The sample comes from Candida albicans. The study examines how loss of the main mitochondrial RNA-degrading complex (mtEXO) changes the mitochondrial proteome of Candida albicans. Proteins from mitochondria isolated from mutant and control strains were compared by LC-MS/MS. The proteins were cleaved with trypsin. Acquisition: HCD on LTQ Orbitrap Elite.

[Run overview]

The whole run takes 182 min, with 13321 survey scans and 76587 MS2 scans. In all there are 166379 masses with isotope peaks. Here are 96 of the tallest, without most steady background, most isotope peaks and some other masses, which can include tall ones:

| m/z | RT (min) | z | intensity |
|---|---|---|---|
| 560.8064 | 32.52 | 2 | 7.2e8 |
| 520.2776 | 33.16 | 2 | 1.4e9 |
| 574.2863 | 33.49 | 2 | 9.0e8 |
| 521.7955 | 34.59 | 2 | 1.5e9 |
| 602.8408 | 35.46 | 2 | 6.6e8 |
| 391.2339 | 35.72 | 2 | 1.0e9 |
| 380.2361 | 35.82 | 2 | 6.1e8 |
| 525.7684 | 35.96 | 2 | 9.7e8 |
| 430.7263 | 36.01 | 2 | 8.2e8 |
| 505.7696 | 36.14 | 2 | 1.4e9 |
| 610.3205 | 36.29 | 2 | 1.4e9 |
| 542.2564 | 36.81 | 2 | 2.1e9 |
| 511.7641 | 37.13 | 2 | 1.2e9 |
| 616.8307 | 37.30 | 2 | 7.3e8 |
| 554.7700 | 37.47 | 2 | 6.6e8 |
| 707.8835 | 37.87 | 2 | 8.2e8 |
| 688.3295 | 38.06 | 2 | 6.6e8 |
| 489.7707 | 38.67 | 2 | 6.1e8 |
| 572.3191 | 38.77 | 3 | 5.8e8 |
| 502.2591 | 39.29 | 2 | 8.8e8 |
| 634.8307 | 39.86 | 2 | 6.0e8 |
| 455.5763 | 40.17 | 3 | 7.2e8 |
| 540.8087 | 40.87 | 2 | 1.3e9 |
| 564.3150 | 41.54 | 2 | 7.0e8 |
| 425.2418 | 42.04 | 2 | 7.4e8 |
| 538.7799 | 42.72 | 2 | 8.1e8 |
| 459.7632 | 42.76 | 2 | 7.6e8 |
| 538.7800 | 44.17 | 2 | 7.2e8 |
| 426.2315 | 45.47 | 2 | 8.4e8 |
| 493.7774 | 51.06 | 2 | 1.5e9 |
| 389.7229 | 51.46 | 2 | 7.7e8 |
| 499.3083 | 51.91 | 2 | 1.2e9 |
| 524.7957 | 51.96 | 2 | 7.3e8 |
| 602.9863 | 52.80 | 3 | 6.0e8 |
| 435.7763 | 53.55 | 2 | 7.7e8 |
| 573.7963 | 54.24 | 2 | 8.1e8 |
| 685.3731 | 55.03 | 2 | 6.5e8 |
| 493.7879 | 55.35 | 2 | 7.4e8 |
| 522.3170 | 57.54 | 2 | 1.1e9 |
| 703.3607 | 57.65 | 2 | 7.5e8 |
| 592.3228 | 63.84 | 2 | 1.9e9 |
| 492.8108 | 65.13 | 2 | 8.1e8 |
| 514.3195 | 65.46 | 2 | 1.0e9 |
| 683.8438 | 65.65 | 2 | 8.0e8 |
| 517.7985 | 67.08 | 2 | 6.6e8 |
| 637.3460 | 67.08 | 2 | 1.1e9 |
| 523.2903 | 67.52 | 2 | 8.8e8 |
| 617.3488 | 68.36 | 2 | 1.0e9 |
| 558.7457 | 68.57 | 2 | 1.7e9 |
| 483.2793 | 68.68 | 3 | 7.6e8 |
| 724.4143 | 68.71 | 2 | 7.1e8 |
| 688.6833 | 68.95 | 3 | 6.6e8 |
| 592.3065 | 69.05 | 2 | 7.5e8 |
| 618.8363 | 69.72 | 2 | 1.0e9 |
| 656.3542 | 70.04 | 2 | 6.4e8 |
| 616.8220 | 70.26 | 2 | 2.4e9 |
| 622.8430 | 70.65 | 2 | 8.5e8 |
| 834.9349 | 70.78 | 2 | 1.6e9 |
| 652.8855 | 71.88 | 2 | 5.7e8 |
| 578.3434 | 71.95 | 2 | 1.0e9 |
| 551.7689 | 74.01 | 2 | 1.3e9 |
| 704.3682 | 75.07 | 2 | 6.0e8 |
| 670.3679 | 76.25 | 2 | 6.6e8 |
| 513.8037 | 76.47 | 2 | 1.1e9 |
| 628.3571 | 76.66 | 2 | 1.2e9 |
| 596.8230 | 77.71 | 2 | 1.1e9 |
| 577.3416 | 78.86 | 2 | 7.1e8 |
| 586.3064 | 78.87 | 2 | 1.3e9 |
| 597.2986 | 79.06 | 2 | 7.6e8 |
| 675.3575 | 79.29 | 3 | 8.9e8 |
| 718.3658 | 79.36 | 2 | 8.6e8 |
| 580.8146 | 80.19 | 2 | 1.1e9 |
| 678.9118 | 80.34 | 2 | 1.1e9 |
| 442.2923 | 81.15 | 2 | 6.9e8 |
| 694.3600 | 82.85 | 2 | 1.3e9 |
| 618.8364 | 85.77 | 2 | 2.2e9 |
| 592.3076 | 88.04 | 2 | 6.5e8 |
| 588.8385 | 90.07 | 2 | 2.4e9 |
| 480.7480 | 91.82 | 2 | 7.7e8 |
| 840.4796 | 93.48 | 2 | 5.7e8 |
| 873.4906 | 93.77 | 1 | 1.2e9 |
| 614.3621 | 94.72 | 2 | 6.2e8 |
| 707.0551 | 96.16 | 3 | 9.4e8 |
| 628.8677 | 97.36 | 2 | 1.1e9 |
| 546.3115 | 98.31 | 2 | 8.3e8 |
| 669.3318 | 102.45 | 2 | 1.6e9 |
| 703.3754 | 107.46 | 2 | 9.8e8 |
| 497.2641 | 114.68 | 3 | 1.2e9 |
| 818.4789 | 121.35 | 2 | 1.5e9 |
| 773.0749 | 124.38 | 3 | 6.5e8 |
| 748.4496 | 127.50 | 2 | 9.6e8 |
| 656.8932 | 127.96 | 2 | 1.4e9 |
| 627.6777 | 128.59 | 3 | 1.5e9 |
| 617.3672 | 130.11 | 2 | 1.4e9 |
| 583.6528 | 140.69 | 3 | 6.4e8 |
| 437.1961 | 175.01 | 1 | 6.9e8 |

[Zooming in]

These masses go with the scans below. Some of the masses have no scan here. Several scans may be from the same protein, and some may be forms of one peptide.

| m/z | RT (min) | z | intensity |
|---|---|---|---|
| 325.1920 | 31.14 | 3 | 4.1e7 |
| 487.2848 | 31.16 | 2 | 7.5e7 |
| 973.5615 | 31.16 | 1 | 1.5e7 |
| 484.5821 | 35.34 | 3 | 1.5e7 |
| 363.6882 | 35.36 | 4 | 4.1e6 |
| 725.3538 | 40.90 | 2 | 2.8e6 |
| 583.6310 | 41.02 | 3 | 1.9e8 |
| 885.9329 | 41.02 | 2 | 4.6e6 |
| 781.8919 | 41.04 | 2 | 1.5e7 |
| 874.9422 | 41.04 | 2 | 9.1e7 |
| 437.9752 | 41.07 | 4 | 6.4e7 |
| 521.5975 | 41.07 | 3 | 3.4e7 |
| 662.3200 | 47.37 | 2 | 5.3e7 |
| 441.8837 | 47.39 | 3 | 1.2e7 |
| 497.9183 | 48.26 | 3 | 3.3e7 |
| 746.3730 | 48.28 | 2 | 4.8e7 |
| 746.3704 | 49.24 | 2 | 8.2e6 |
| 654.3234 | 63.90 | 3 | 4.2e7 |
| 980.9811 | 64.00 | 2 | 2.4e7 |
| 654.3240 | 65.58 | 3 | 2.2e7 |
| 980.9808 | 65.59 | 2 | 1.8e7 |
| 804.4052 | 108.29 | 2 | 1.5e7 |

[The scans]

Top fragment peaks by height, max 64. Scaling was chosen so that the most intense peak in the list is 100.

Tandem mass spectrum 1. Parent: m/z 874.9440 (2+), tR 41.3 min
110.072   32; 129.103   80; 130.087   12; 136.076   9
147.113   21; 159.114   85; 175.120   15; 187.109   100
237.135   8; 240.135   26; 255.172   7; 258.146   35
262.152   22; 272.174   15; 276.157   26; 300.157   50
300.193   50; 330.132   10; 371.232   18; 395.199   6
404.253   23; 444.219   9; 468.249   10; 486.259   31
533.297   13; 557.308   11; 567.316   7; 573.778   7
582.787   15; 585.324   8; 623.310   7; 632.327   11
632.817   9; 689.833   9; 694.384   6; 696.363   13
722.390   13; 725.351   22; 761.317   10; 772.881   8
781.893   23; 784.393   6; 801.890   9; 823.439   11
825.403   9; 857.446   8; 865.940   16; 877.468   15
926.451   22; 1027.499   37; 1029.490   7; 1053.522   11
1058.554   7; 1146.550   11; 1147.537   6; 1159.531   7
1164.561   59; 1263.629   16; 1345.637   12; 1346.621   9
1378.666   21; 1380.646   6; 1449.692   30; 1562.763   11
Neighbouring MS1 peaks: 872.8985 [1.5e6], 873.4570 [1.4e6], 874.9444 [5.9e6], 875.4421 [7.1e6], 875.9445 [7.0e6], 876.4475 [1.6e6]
Assignment: SVIADVHTTEYEKEK
Match probability: 99%
Runners-up: none in contention
From: Heat shock protein 60, mitochondrial (HSP60, O74261)
Interpreted peaks: 110.072 -> Imm-H; 129.103 -> y1-H2O; 130.087 -> y1-NH3; 136.076 -> Imm-Y; 147.113 -> y1; 159.114 -> a2; 187.109 -> b2; 237.135 -> internal-VH; 258.146 -> y2-H2O; 276.157 -> y2; 300.157 -> internal-IAD; 300.193 -> b3; 371.232 -> b4; 404.253 -> y3; 468.249 -> b5-H2O; 486.259 -> b5; 533.297 -> y4; 567.316 -> b6-H2O; 573.778 -> y9-H2O^2+; 582.787 -> y9^2+; 585.324 -> b6; 623.310 -> y10-H2O^2+; 689.833 -> y11^2+; 696.363 -> y5; 722.390 -> b7; 725.351 -> y12^2+; 772.881 -> y13-H2O^2+; 781.893 -> y13^2+; 801.890 -> b14^2+; 823.439 -> b8; 825.403 -> y6; 865.940 -> prec-H2O^2+; 926.451 -> y7; 1027.499 -> y8; 1053.522 -> b10; 1146.550 -> y9-H2O; 1147.537 -> y9-NH3; 1164.561 -> y9; 1263.629 -> y10; 1345.637 -> b12; 1378.666 -> y11; 1449.692 -> y12

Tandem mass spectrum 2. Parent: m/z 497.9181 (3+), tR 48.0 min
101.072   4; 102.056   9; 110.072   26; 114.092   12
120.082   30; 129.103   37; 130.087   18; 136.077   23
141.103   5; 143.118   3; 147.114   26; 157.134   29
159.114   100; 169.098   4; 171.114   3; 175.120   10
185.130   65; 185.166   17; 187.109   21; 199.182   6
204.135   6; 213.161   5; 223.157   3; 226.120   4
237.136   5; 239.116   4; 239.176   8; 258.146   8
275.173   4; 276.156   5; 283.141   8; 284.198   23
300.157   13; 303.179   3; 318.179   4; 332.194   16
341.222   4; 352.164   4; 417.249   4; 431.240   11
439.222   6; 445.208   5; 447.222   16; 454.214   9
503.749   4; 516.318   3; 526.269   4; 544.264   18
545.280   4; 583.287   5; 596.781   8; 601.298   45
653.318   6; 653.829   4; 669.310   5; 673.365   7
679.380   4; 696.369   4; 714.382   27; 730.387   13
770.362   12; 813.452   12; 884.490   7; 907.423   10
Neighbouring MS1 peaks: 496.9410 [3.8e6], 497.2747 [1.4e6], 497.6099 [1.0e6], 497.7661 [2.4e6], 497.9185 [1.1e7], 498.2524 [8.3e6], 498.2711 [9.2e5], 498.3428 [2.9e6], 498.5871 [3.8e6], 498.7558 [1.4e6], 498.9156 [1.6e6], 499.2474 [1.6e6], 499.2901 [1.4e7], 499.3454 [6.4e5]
Relative to scan 1, this peptide measures about 257.14 Da lighter. Recurring here: that scan's b2, y1 and y2. Moved by the same mass, divided by the ion's charge: that scan's y5 to 439.222 (y3 here), y7 to 669.310 (y5 here), y8 to 770.362 (y6 here), y9 to 907.423 (y7 here), y9^2+ to 454.214 (y7^2+ here).
Assignment: SVIADVHTTEYEK
Match probability: 99%
Runners-up: none in contention
From: Heat shock protein 60, mitochondrial (HSP60, O74261)
Interpreted peaks: 102.056 -> Imm-E; 110.072 -> Imm-H; 129.103 -> y1-H2O; 130.087 -> y1-NH3; 136.077 -> Imm-Y; 147.114 -> y1; 159.114 -> a2; 169.098 -> b2-H2O; 187.109 -> b2; 258.146 -> y2-H2O; 276.156 -> y2; 284.198 -> internal-VIA; 300.157 -> internal-IAD; 352.164 -> internal-DVH; 439.222 -> y3; 445.208 -> y7-H2O^2+; 454.214 -> y7^2+; 503.749 -> y8^2+; 596.781 -> y10^2+; 653.318 -> y11^2+; 669.310 -> y5; 770.362 -> y6; 907.423 -> y7

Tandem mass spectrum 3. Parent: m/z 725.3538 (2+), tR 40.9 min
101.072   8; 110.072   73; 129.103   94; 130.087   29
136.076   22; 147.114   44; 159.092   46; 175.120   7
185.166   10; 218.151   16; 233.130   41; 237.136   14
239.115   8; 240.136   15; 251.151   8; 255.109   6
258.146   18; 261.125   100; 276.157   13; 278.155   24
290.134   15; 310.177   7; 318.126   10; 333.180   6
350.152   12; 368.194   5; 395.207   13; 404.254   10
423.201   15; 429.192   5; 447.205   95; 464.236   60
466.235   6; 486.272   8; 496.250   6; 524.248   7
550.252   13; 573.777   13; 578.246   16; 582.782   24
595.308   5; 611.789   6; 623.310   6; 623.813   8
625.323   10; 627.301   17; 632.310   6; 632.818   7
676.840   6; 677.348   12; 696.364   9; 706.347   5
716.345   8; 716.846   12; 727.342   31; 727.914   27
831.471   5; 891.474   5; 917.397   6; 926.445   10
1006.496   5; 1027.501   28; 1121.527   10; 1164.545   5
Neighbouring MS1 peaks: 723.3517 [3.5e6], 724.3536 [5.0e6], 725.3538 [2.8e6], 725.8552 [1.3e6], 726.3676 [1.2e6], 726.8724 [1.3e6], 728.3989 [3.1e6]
Against scan 1, the neutral mass is about 299.18 Da lighter. Recurring here: scan 1's y1, y2, y3, y5, y7, y8, y9 and y9^2+. Shifted by that mass, divided by the ion's charge: that scan's b7 to 423.201 (b4 here), b8 to 524.248 (b5 here), y13^2+ to 632.310 (y10^2+ here).
Assignment: ADVHTTEYEKEK
Match probability: 99%
Runners-up: none in contention
From: Heat shock protein 60, mitochondrial (HSP60, O74261)
Interpreted peaks: 110.072 -> Imm-H; 129.103 -> y1-H2O; 130.087 -> y1-NH3; 136.076 -> Imm-Y; 147.114 -> y1; 258.146 -> a3; 276.157 -> y2; 395.207 -> a4; 404.254 -> y3; 423.201 -> b4; 496.250 -> a5; 524.248 -> b5; 550.252 -> internal-EYEK; 573.777 -> y9-H2O^2+; 582.782 -> y9^2+; 623.310 -> y10-H2O^2+; 623.813 -> y10-NH3^2+; 632.310 -> y10^2+; 696.364 -> y5; 716.345 -> prec-H2O^2+; 716.846 -> prec-NH3^2+; 917.397 -> b8; 926.445 -> y7; 1027.501 -> y8; 1164.545 -> y9

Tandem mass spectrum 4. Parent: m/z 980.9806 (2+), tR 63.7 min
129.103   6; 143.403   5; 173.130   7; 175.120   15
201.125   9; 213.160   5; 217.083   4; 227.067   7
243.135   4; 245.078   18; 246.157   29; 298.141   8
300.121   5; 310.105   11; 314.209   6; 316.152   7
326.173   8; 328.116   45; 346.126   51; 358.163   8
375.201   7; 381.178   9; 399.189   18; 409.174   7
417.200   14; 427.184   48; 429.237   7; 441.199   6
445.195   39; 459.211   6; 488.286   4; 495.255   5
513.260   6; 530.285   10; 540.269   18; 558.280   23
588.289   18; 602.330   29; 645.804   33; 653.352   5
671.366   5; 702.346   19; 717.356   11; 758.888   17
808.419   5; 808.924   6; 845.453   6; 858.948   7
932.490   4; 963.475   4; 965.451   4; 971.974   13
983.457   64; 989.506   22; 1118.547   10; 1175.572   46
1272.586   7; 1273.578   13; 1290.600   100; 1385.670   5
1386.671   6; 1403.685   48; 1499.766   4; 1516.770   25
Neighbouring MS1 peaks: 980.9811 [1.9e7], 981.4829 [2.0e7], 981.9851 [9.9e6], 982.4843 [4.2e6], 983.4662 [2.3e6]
Assignment: EDTVLLN[+0.9840]GEGSKDNLEAR
Match probability: 99%
Runners-up: none in contention
From: Heat shock protein 60, mitochondrial (HSP60, O74261)
Interpreted peaks: 173.130 -> internal-TV-CO; 175.120 -> y1; 201.125 -> internal-TV; 213.160 -> internal-VL; 217.083 -> a2; 227.067 -> b2-H2O; 243.135 -> internal-LE; 245.078 -> b2; 246.157 -> y2; 298.141 -> internal-DTV-H2O; 314.209 -> internal-TVL; 316.152 -> internal-DTV; 328.116 -> b3-H2O; 346.126 -> b3; 375.201 -> y3; 417.200 -> a4; 427.184 -> b4-H2O; 429.237 -> internal-DTVL; 445.195 -> b4; 488.286 -> y4; 495.255 -> y9^2+; 530.285 -> a5; 540.269 -> b5-H2O; 558.280 -> b5; 588.289 -> y11^2+; 602.330 -> y5; 645.804 -> y12^2+; 653.352 -> b6-H2O; 671.366 -> b6; 702.346 -> y13^2+; 717.356 -> y6; 758.888 -> y14^2+; 808.419 -> y15^2+; 808.924 -> y15^2+ M+1; 845.453 -> y7; 858.948 -> y16^2+; 932.490 -> y8; 971.974 -> prec-H2O^2+; 989.506 -> y9; 1118.547 -> y10; 1175.572 -> y11; 1272.586 -> y12-H2O; 1273.578 -> y12-NH3; 1290.600 -> y12; 1385.670 -> y13-H2O; 1386.671 -> y13-H2O M+1; 1403.685 -> y13; 1516.770 -> y14

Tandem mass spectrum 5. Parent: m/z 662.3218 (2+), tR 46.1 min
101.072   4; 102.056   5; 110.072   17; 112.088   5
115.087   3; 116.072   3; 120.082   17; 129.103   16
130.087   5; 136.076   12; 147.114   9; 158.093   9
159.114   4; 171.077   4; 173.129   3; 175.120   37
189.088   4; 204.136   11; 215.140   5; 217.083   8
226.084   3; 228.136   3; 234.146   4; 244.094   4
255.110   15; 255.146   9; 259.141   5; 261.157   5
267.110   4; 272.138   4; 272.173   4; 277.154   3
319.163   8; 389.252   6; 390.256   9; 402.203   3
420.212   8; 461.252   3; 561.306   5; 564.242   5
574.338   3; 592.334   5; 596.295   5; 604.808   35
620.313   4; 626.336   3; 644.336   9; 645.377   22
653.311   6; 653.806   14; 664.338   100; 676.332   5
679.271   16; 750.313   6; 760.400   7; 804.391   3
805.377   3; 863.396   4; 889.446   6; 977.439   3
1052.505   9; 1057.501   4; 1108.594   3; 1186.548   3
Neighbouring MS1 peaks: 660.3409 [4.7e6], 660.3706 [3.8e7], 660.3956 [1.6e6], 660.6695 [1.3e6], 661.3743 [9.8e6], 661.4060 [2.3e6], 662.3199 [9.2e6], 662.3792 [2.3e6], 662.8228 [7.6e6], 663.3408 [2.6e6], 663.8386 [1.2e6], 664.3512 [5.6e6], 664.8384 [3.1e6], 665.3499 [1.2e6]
Assignment: DRYEDALNATR
Match probability: 99%
Runners-up: none in contention
From: Heat shock protein 60, mitochondrial (HSP60, O74261)
Interpreted peaks: 102.056 -> Imm-E; 112.088 -> Imm-R-NH3; 136.076 -> Imm-Y; 158.093 -> y1-NH3; 175.120 -> y1; 255.110 -> b2-NH3; 259.141 -> y2-NH3; 272.138 -> b2; 461.252 -> y4; 564.242 -> b4; 574.338 -> y5; 596.295 -> y10-NH3^2+; 604.808 -> y10^2+; 645.377 -> y6; 653.311 -> prec-H2O^2+; 653.806 -> prec-NH3^2+; 679.271 -> b5; 750.313 -> b6; 760.400 -> y7; 863.396 -> b7; 889.446 -> y8; 977.439 -> b8; 1052.505 -> y9

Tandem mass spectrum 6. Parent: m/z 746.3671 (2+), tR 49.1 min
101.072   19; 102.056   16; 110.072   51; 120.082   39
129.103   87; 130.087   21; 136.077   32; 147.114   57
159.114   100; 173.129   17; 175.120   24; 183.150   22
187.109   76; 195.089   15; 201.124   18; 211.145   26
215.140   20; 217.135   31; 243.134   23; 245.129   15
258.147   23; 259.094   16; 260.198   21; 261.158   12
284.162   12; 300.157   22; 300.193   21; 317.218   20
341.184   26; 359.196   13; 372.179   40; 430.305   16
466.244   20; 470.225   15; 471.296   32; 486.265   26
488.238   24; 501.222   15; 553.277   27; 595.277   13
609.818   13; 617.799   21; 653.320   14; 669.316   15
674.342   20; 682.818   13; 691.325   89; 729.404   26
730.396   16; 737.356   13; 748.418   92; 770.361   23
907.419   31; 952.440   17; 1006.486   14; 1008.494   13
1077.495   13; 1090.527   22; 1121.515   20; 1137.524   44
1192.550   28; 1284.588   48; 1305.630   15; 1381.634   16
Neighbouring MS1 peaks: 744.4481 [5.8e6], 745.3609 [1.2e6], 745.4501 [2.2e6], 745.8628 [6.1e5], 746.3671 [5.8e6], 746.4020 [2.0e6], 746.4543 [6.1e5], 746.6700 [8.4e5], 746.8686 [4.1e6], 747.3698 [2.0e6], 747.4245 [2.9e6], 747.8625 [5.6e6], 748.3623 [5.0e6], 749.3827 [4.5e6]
The same neutral mass as scan 2, at another charge. Recurring here: scan 2's b2, y1, y5, y6, y7 and y11^2+.
Assignment: SVIADVHTTEYEK
Match probability: 90%
Runners-up: none in contention
From: Heat shock protein 60, mitochondrial (HSP60, O74261)
Interpreted peaks: 102.056 -> Imm-E; 110.072 -> Imm-H; 129.103 -> y1-H2O; 130.087 -> y1-NH3; 136.077 -> Imm-Y; 147.114 -> y1; 159.114 -> a2; 187.109 -> b2; 258.147 -> y2-H2O; 300.157 -> internal-IAD; 300.193 -> b3; 653.320 -> y11^2+; 669.316 -> y5; 770.361 -> y6; 907.419 -> y7; 1006.486 -> y8; 1121.515 -> y9; 1192.550 -> y10; 1305.630 -> y11

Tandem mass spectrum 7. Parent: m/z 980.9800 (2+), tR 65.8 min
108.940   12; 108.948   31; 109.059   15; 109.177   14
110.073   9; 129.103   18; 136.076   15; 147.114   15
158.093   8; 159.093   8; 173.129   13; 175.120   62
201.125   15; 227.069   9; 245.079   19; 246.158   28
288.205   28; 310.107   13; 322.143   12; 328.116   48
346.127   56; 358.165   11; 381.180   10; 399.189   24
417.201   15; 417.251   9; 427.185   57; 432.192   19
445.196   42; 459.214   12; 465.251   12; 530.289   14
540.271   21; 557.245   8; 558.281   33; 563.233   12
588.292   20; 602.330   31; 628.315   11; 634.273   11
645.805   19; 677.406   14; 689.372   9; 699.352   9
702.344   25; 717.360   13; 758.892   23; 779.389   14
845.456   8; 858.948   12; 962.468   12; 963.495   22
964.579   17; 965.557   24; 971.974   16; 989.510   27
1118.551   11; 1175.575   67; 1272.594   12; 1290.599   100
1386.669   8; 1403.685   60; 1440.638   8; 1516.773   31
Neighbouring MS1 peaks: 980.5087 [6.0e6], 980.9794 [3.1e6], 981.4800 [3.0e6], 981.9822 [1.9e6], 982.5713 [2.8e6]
Same precursor as scan 4, but 2 min later. Recurring here: that scan's y11^2+, y12, y12^2+, y13, y13^2+, y14, y14^2+ and y16^2+.
Assignment: EDTVLLN[+0.9840]GEGSKDNLEAR
Match probability: 99%
Runners-up: none in contention
From: Heat shock protein 60, mitochondrial (HSP60, O74261)
Interpreted peaks: 158.093 -> y1-NH3; 173.129 -> internal-TV-CO; 175.120 -> y1; 201.125 -> internal-TV; 227.069 -> b2-H2O; 245.079 -> b2; 246.158 -> y2; 328.116 -> b3-H2O; 346.127 -> b3; 417.201 -> a4; 427.185 -> b4-H2O; 445.196 -> b4; 530.289 -> a5; 540.271 -> b5-H2O; 558.281 -> b5; 588.292 -> y11^2+; 602.330 -> y5; 645.805 -> y12^2+; 699.352 -> y6-H2O; 702.344 -> y13^2+; 717.360 -> y6; 758.892 -> y14^2+; 845.456 -> y7; 858.948 -> y16^2+; 971.974 -> prec-H2O^2+; 989.510 -> y9; 1118.551 -> y10; 1175.575 -> y11; 1272.594 -> y12-H2O; 1290.599 -> y12; 1386.669 -> y13-NH3; 1403.685 -> y13; 1516.773 -> y14

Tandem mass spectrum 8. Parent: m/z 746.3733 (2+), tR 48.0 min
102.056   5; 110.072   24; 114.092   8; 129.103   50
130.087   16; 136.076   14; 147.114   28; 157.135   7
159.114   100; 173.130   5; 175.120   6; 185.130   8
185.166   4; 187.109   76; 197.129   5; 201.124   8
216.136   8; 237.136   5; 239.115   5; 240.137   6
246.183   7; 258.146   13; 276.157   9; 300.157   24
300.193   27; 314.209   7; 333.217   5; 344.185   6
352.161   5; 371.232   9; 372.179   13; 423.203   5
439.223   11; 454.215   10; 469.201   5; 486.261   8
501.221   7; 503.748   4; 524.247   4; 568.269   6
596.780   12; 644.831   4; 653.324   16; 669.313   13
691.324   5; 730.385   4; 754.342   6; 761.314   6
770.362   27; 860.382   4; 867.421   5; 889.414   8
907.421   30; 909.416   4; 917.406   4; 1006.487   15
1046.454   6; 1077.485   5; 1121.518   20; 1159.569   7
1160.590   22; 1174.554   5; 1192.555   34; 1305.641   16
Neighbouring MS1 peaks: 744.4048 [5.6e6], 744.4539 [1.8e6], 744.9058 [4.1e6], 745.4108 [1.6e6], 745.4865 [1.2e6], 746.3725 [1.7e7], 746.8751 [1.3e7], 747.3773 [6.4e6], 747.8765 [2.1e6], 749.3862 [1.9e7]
Same neutral mass as scan 2, at another charge and at about the same time. Shared peaks include that scan's y3, y5, y6, y7, y7^2+, y8^2+, y10^2+ and y11^2+.
Assignment: SVIADVHTTEYEK
Match probability: 99%
Runners-up: none in contention
From: Heat shock protein 60, mitochondrial (HSP60, O74261)
Interpreted peaks: 102.056 -> Imm-E; 110.072 -> Imm-H; 129.103 -> y1-H2O; 130.087 -> y1-NH3; 136.076 -> Imm-Y; 147.114 -> y1; 157.135 -> internal-IA-CO; 159.114 -> a2; 185.130 -> internal-IA; 187.109 -> b2; 237.136 -> internal-VH; 239.115 -> internal-HT; 258.146 -> y2-H2O; 276.157 -> y2; 300.157 -> internal-IAD; 300.193 -> b3; 352.161 -> internal-DVH; 371.232 -> b4; 423.203 -> internal-ADVH; 439.223 -> y3; 454.215 -> y7^2+; 486.261 -> b5; 503.748 -> y8^2+; 568.269 -> y4; 596.780 -> y10^2+; 653.324 -> y11^2+; 669.313 -> y5; 770.362 -> y6; 889.414 -> y7-H2O; 907.421 -> y7; 1006.487 -> y8; 1121.518 -> y9; 1174.554 -> y10-H2O; 1192.555 -> y10; 1305.641 -> y11

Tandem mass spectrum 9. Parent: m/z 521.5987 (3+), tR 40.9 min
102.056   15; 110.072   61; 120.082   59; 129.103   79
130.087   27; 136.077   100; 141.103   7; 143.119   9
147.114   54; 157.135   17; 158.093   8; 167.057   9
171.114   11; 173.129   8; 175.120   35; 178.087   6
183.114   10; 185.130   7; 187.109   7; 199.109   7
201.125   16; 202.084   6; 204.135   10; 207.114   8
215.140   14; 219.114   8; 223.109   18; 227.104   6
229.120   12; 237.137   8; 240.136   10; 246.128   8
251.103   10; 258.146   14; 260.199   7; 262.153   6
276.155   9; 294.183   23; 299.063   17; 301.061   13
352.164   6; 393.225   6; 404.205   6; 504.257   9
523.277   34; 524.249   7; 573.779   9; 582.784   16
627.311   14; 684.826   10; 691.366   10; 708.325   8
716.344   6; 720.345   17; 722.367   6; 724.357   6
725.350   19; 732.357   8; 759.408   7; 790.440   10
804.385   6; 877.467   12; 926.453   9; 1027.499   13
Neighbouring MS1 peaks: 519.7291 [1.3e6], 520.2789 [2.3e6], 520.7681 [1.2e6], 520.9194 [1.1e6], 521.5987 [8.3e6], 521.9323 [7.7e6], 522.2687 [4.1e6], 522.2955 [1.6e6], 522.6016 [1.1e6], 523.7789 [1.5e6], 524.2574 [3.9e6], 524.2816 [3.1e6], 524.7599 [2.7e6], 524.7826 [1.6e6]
Compared with scan 3, this peptide measures about 113.08 Da heavier. Shared peaks include that scan's y1, y2, y7, y8 and y9^2+.
Assignment: IADVHTTEYEKEK
Match probability: 99%
Runners-up: none in contention
From: Heat shock protein 60, mitochondrial (HSP60, O74261)
Interpreted peaks: 102.056 -> Imm-E; 110.072 -> Imm-H; 129.103 -> y1-H2O; 130.087 -> y1-NH3; 136.077 -> Imm-Y; 147.114 -> y1; 157.135 -> a2; 185.130 -> b2; 258.146 -> y2-H2O; 276.155 -> y2; 352.164 -> internal-DVH; 573.779 -> y9-H2O^2+; 582.784 -> y9^2+; 716.344 -> y12-H2O^2+; 725.350 -> y12^2+; 926.453 -> y7; 1027.499 -> y8

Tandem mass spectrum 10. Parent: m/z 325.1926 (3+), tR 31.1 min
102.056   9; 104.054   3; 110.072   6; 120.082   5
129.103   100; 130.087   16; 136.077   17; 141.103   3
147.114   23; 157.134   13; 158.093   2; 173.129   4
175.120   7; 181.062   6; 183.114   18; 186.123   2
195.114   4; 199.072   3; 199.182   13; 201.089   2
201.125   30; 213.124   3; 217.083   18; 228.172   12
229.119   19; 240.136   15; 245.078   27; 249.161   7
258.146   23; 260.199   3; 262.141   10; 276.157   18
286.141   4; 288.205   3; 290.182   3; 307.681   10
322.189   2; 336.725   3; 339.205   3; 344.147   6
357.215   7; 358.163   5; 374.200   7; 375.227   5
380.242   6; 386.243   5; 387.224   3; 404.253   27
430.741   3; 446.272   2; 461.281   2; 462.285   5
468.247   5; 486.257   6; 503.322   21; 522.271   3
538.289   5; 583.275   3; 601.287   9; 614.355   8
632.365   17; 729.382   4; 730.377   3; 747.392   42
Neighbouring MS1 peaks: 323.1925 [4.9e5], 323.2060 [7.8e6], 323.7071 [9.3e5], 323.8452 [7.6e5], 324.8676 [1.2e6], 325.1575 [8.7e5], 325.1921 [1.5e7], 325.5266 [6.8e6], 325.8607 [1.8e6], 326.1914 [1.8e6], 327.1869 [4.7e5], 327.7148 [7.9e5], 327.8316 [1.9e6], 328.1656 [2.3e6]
Assignment: ILDEVKEK
Match probability: 99%
Runners-up: none in contention
From: Heat shock protein 60, mitochondrial (HSP60, O74261)
Interpreted peaks: 102.056 -> Imm-E; 129.103 -> y1-H2O; 130.087 -> y1-NH3; 147.114 -> y1; 199.182 -> a2; 258.146 -> y2-H2O; 276.157 -> y2; 307.681 -> y5-H2O^2+; 339.205 -> internal-EVK-H2O; 344.147 -> internal-DEV; 357.215 -> internal-EVK; 358.163 -> internal-LDE; 374.200 -> y6^2+; 386.243 -> y3-H2O; 387.224 -> y3-NH3; 404.253 -> y3; 430.741 -> y7^2+; 486.257 -> internal-EVKE; 503.322 -> y4; 614.355 -> y5-H2O; 632.365 -> y5; 729.382 -> y6-H2O; 747.392 -> y6

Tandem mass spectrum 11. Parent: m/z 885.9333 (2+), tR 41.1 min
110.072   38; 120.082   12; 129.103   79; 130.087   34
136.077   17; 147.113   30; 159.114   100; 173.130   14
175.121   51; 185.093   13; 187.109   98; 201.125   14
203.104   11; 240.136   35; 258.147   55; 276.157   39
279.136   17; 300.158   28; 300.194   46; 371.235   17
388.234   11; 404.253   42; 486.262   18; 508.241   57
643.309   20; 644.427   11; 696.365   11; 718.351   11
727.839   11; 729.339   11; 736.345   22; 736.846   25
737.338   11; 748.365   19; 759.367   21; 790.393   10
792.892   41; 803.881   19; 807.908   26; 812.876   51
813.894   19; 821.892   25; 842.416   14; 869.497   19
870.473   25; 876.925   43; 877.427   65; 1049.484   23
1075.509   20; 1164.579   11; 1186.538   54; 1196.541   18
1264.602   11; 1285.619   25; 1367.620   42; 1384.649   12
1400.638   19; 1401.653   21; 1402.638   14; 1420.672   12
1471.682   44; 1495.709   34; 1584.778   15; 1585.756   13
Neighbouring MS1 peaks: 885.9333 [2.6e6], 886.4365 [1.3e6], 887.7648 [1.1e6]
Against scan 1, the neutral mass is about 21.98 Da heavier. Recurring here: scan 1's b2, b3, b4, b5, y1, y2, y3 and y5. Shifted by that mass, divided by the ion's charge: that scan's b10 to 1075.509, b12 to 1367.620, b14^2+ to 812.876, y8 to 1049.484, y9 to 1186.538.
Assignment: SVIADVHTTEYEKEK + a sodium ion in place of a proton (+21.982 Da) (site open)
Match probability: 90%
Runners-up: none in contention
From: Heat shock protein 60, mitochondrial (HSP60, O74261)
Interpreted peaks: 110.072 -> Imm-H; 129.103 -> y1-H2O; 130.087 -> y1-NH3; 136.077 -> Imm-Y; 147.113 -> y1; 159.114 -> a2; 185.093 -> internal-TT-H2O; 187.109 -> b2; 203.104 -> internal-TT; 258.147 -> y2-H2O; 276.157 -> y2; 300.158 -> internal-IAD; 300.194 -> b3; 371.235 -> b4; 404.253 -> y3; 486.262 -> b5; 643.309 -> y10^2+; 696.365 -> y5; 727.839 -> y12-NH3^2+; 736.345 -> y12^2+; 736.846 -> y12^2+ M+1; 748.365 -> b13^2+; 792.892 -> y13^2+; 803.881 -> b14-H2O^2+; 812.876 -> b14^2+; 842.416 -> y14^2+; 876.925 -> prec-H2O^2+; 877.427 -> prec-NH3^2+; 1049.484 -> y8; 1075.509 -> b10; 1186.538 -> y9; 1285.619 -> y10; 1367.620 -> b12; 1400.638 -> y11; 1401.653 -> y11 M+1; 1471.682 -> y12; 1495.709 -> b13; 1584.778 -> y13

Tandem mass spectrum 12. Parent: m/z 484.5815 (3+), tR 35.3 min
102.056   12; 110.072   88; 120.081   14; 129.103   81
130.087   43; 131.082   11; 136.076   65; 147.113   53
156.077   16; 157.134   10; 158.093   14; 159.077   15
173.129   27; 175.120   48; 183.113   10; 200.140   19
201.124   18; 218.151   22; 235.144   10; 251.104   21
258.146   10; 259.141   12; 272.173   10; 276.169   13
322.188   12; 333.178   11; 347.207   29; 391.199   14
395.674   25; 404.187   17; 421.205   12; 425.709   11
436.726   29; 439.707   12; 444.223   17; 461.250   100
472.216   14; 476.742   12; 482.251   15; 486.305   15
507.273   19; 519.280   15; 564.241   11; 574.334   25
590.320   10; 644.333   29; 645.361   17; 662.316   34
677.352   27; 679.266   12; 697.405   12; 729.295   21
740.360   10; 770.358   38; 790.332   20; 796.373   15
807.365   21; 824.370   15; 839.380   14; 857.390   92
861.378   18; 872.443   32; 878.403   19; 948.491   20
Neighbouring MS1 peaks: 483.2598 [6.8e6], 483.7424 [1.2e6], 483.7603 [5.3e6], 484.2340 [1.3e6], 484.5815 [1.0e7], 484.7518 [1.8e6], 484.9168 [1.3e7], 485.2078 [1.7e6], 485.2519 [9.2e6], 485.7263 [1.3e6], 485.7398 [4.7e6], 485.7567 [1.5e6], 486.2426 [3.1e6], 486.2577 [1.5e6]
Against scan 5, this peptide measures about 128.09 Da heavier. Shared peaks include that scan's y1, y4 and y5. Shifted by that mass: that scan's b5 to 807.365 (b6 here), b6 to 878.403 (b7 here).
Assignment: KDRYEDALNATR
Match probability: 99%
Runners-up: none in contention
From: Heat shock protein 60, mitochondrial (HSP60, O74261)
Interpreted peaks: 102.056 -> Imm-E; 136.076 -> Imm-Y; 158.093 -> y1-NH3; 175.120 -> y1; 259.141 -> y2-NH3; 276.169 -> y2; 347.207 -> y3; 395.674 -> b6-NH3^2+; 404.187 -> b6^2+; 439.707 -> b7^2+; 444.223 -> y4-NH3; 461.250 -> y4; 564.241 -> internal-DRYE; 574.334 -> y5; 662.316 -> y11^2+; 790.332 -> b6-NH3; 807.365 -> b6; 861.378 -> b7-NH3; 878.403 -> b7

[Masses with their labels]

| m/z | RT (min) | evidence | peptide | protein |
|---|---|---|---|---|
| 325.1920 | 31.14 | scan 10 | ILDEVKEK | HSP60 |
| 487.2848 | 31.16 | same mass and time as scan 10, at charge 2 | ILDEVKEK | HSP60 |
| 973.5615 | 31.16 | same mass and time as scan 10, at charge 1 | ILDEVKEK | HSP60 |
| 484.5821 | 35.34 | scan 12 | KDRYEDALNATR | HSP60 |
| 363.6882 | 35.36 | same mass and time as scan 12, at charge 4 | KDRYEDALNATR | HSP60 |
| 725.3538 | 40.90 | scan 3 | ADVHTTEYEKEK | HSP60 |
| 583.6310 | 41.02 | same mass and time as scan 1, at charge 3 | SVIADVHTTEYEKEK | HSP60 |
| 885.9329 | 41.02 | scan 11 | SVIADVHTTEYEKEK + a sodium ion in place of a proton (+21.982 Da) (site open) | HSP60 |
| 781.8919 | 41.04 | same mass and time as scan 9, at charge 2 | IADVHTTEYEKEK | HSP60 |
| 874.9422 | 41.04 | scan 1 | SVIADVHTTEYEKEK | HSP60 |
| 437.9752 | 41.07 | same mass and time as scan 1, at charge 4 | SVIADVHTTEYEKEK | HSP60 |
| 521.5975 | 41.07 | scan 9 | IADVHTTEYEKEK | HSP60 |
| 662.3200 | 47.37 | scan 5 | DRYEDALNATR | HSP60 |
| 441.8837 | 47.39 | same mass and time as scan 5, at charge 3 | DRYEDALNATR | HSP60 |
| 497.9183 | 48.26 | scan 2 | SVIADVHTTEYEK | HSP60 |
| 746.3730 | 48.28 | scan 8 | SVIADVHTTEYEK | HSP60 |
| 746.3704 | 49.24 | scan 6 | SVIADVHTTEYEK | HSP60 |
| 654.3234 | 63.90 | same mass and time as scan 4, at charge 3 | EDTVLLN[+0.9840]GEGSKDNLEAR | HSP60 |
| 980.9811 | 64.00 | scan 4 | EDTVLLN[+0.9840]GEGSKDNLEAR | HSP60 |
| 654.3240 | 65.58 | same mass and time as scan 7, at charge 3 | EDTVLLN[+0.9840]GEGSKDNLEAR | HSP60 |
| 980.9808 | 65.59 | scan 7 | EDTVLLN[+0.9840]GEGSKDNLEAR | HSP60 |
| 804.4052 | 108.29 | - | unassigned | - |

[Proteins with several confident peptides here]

- Scans 1, 2, 3, 4, 5, 6, 7, 8, 9, 10, 11 and 12: 8 peptides of Heat shock protein 60, mitochondrial (HSP60, O74261). These scans cover residues 344-361, 367-381, 410-421 and 442-449 of its 566 residues.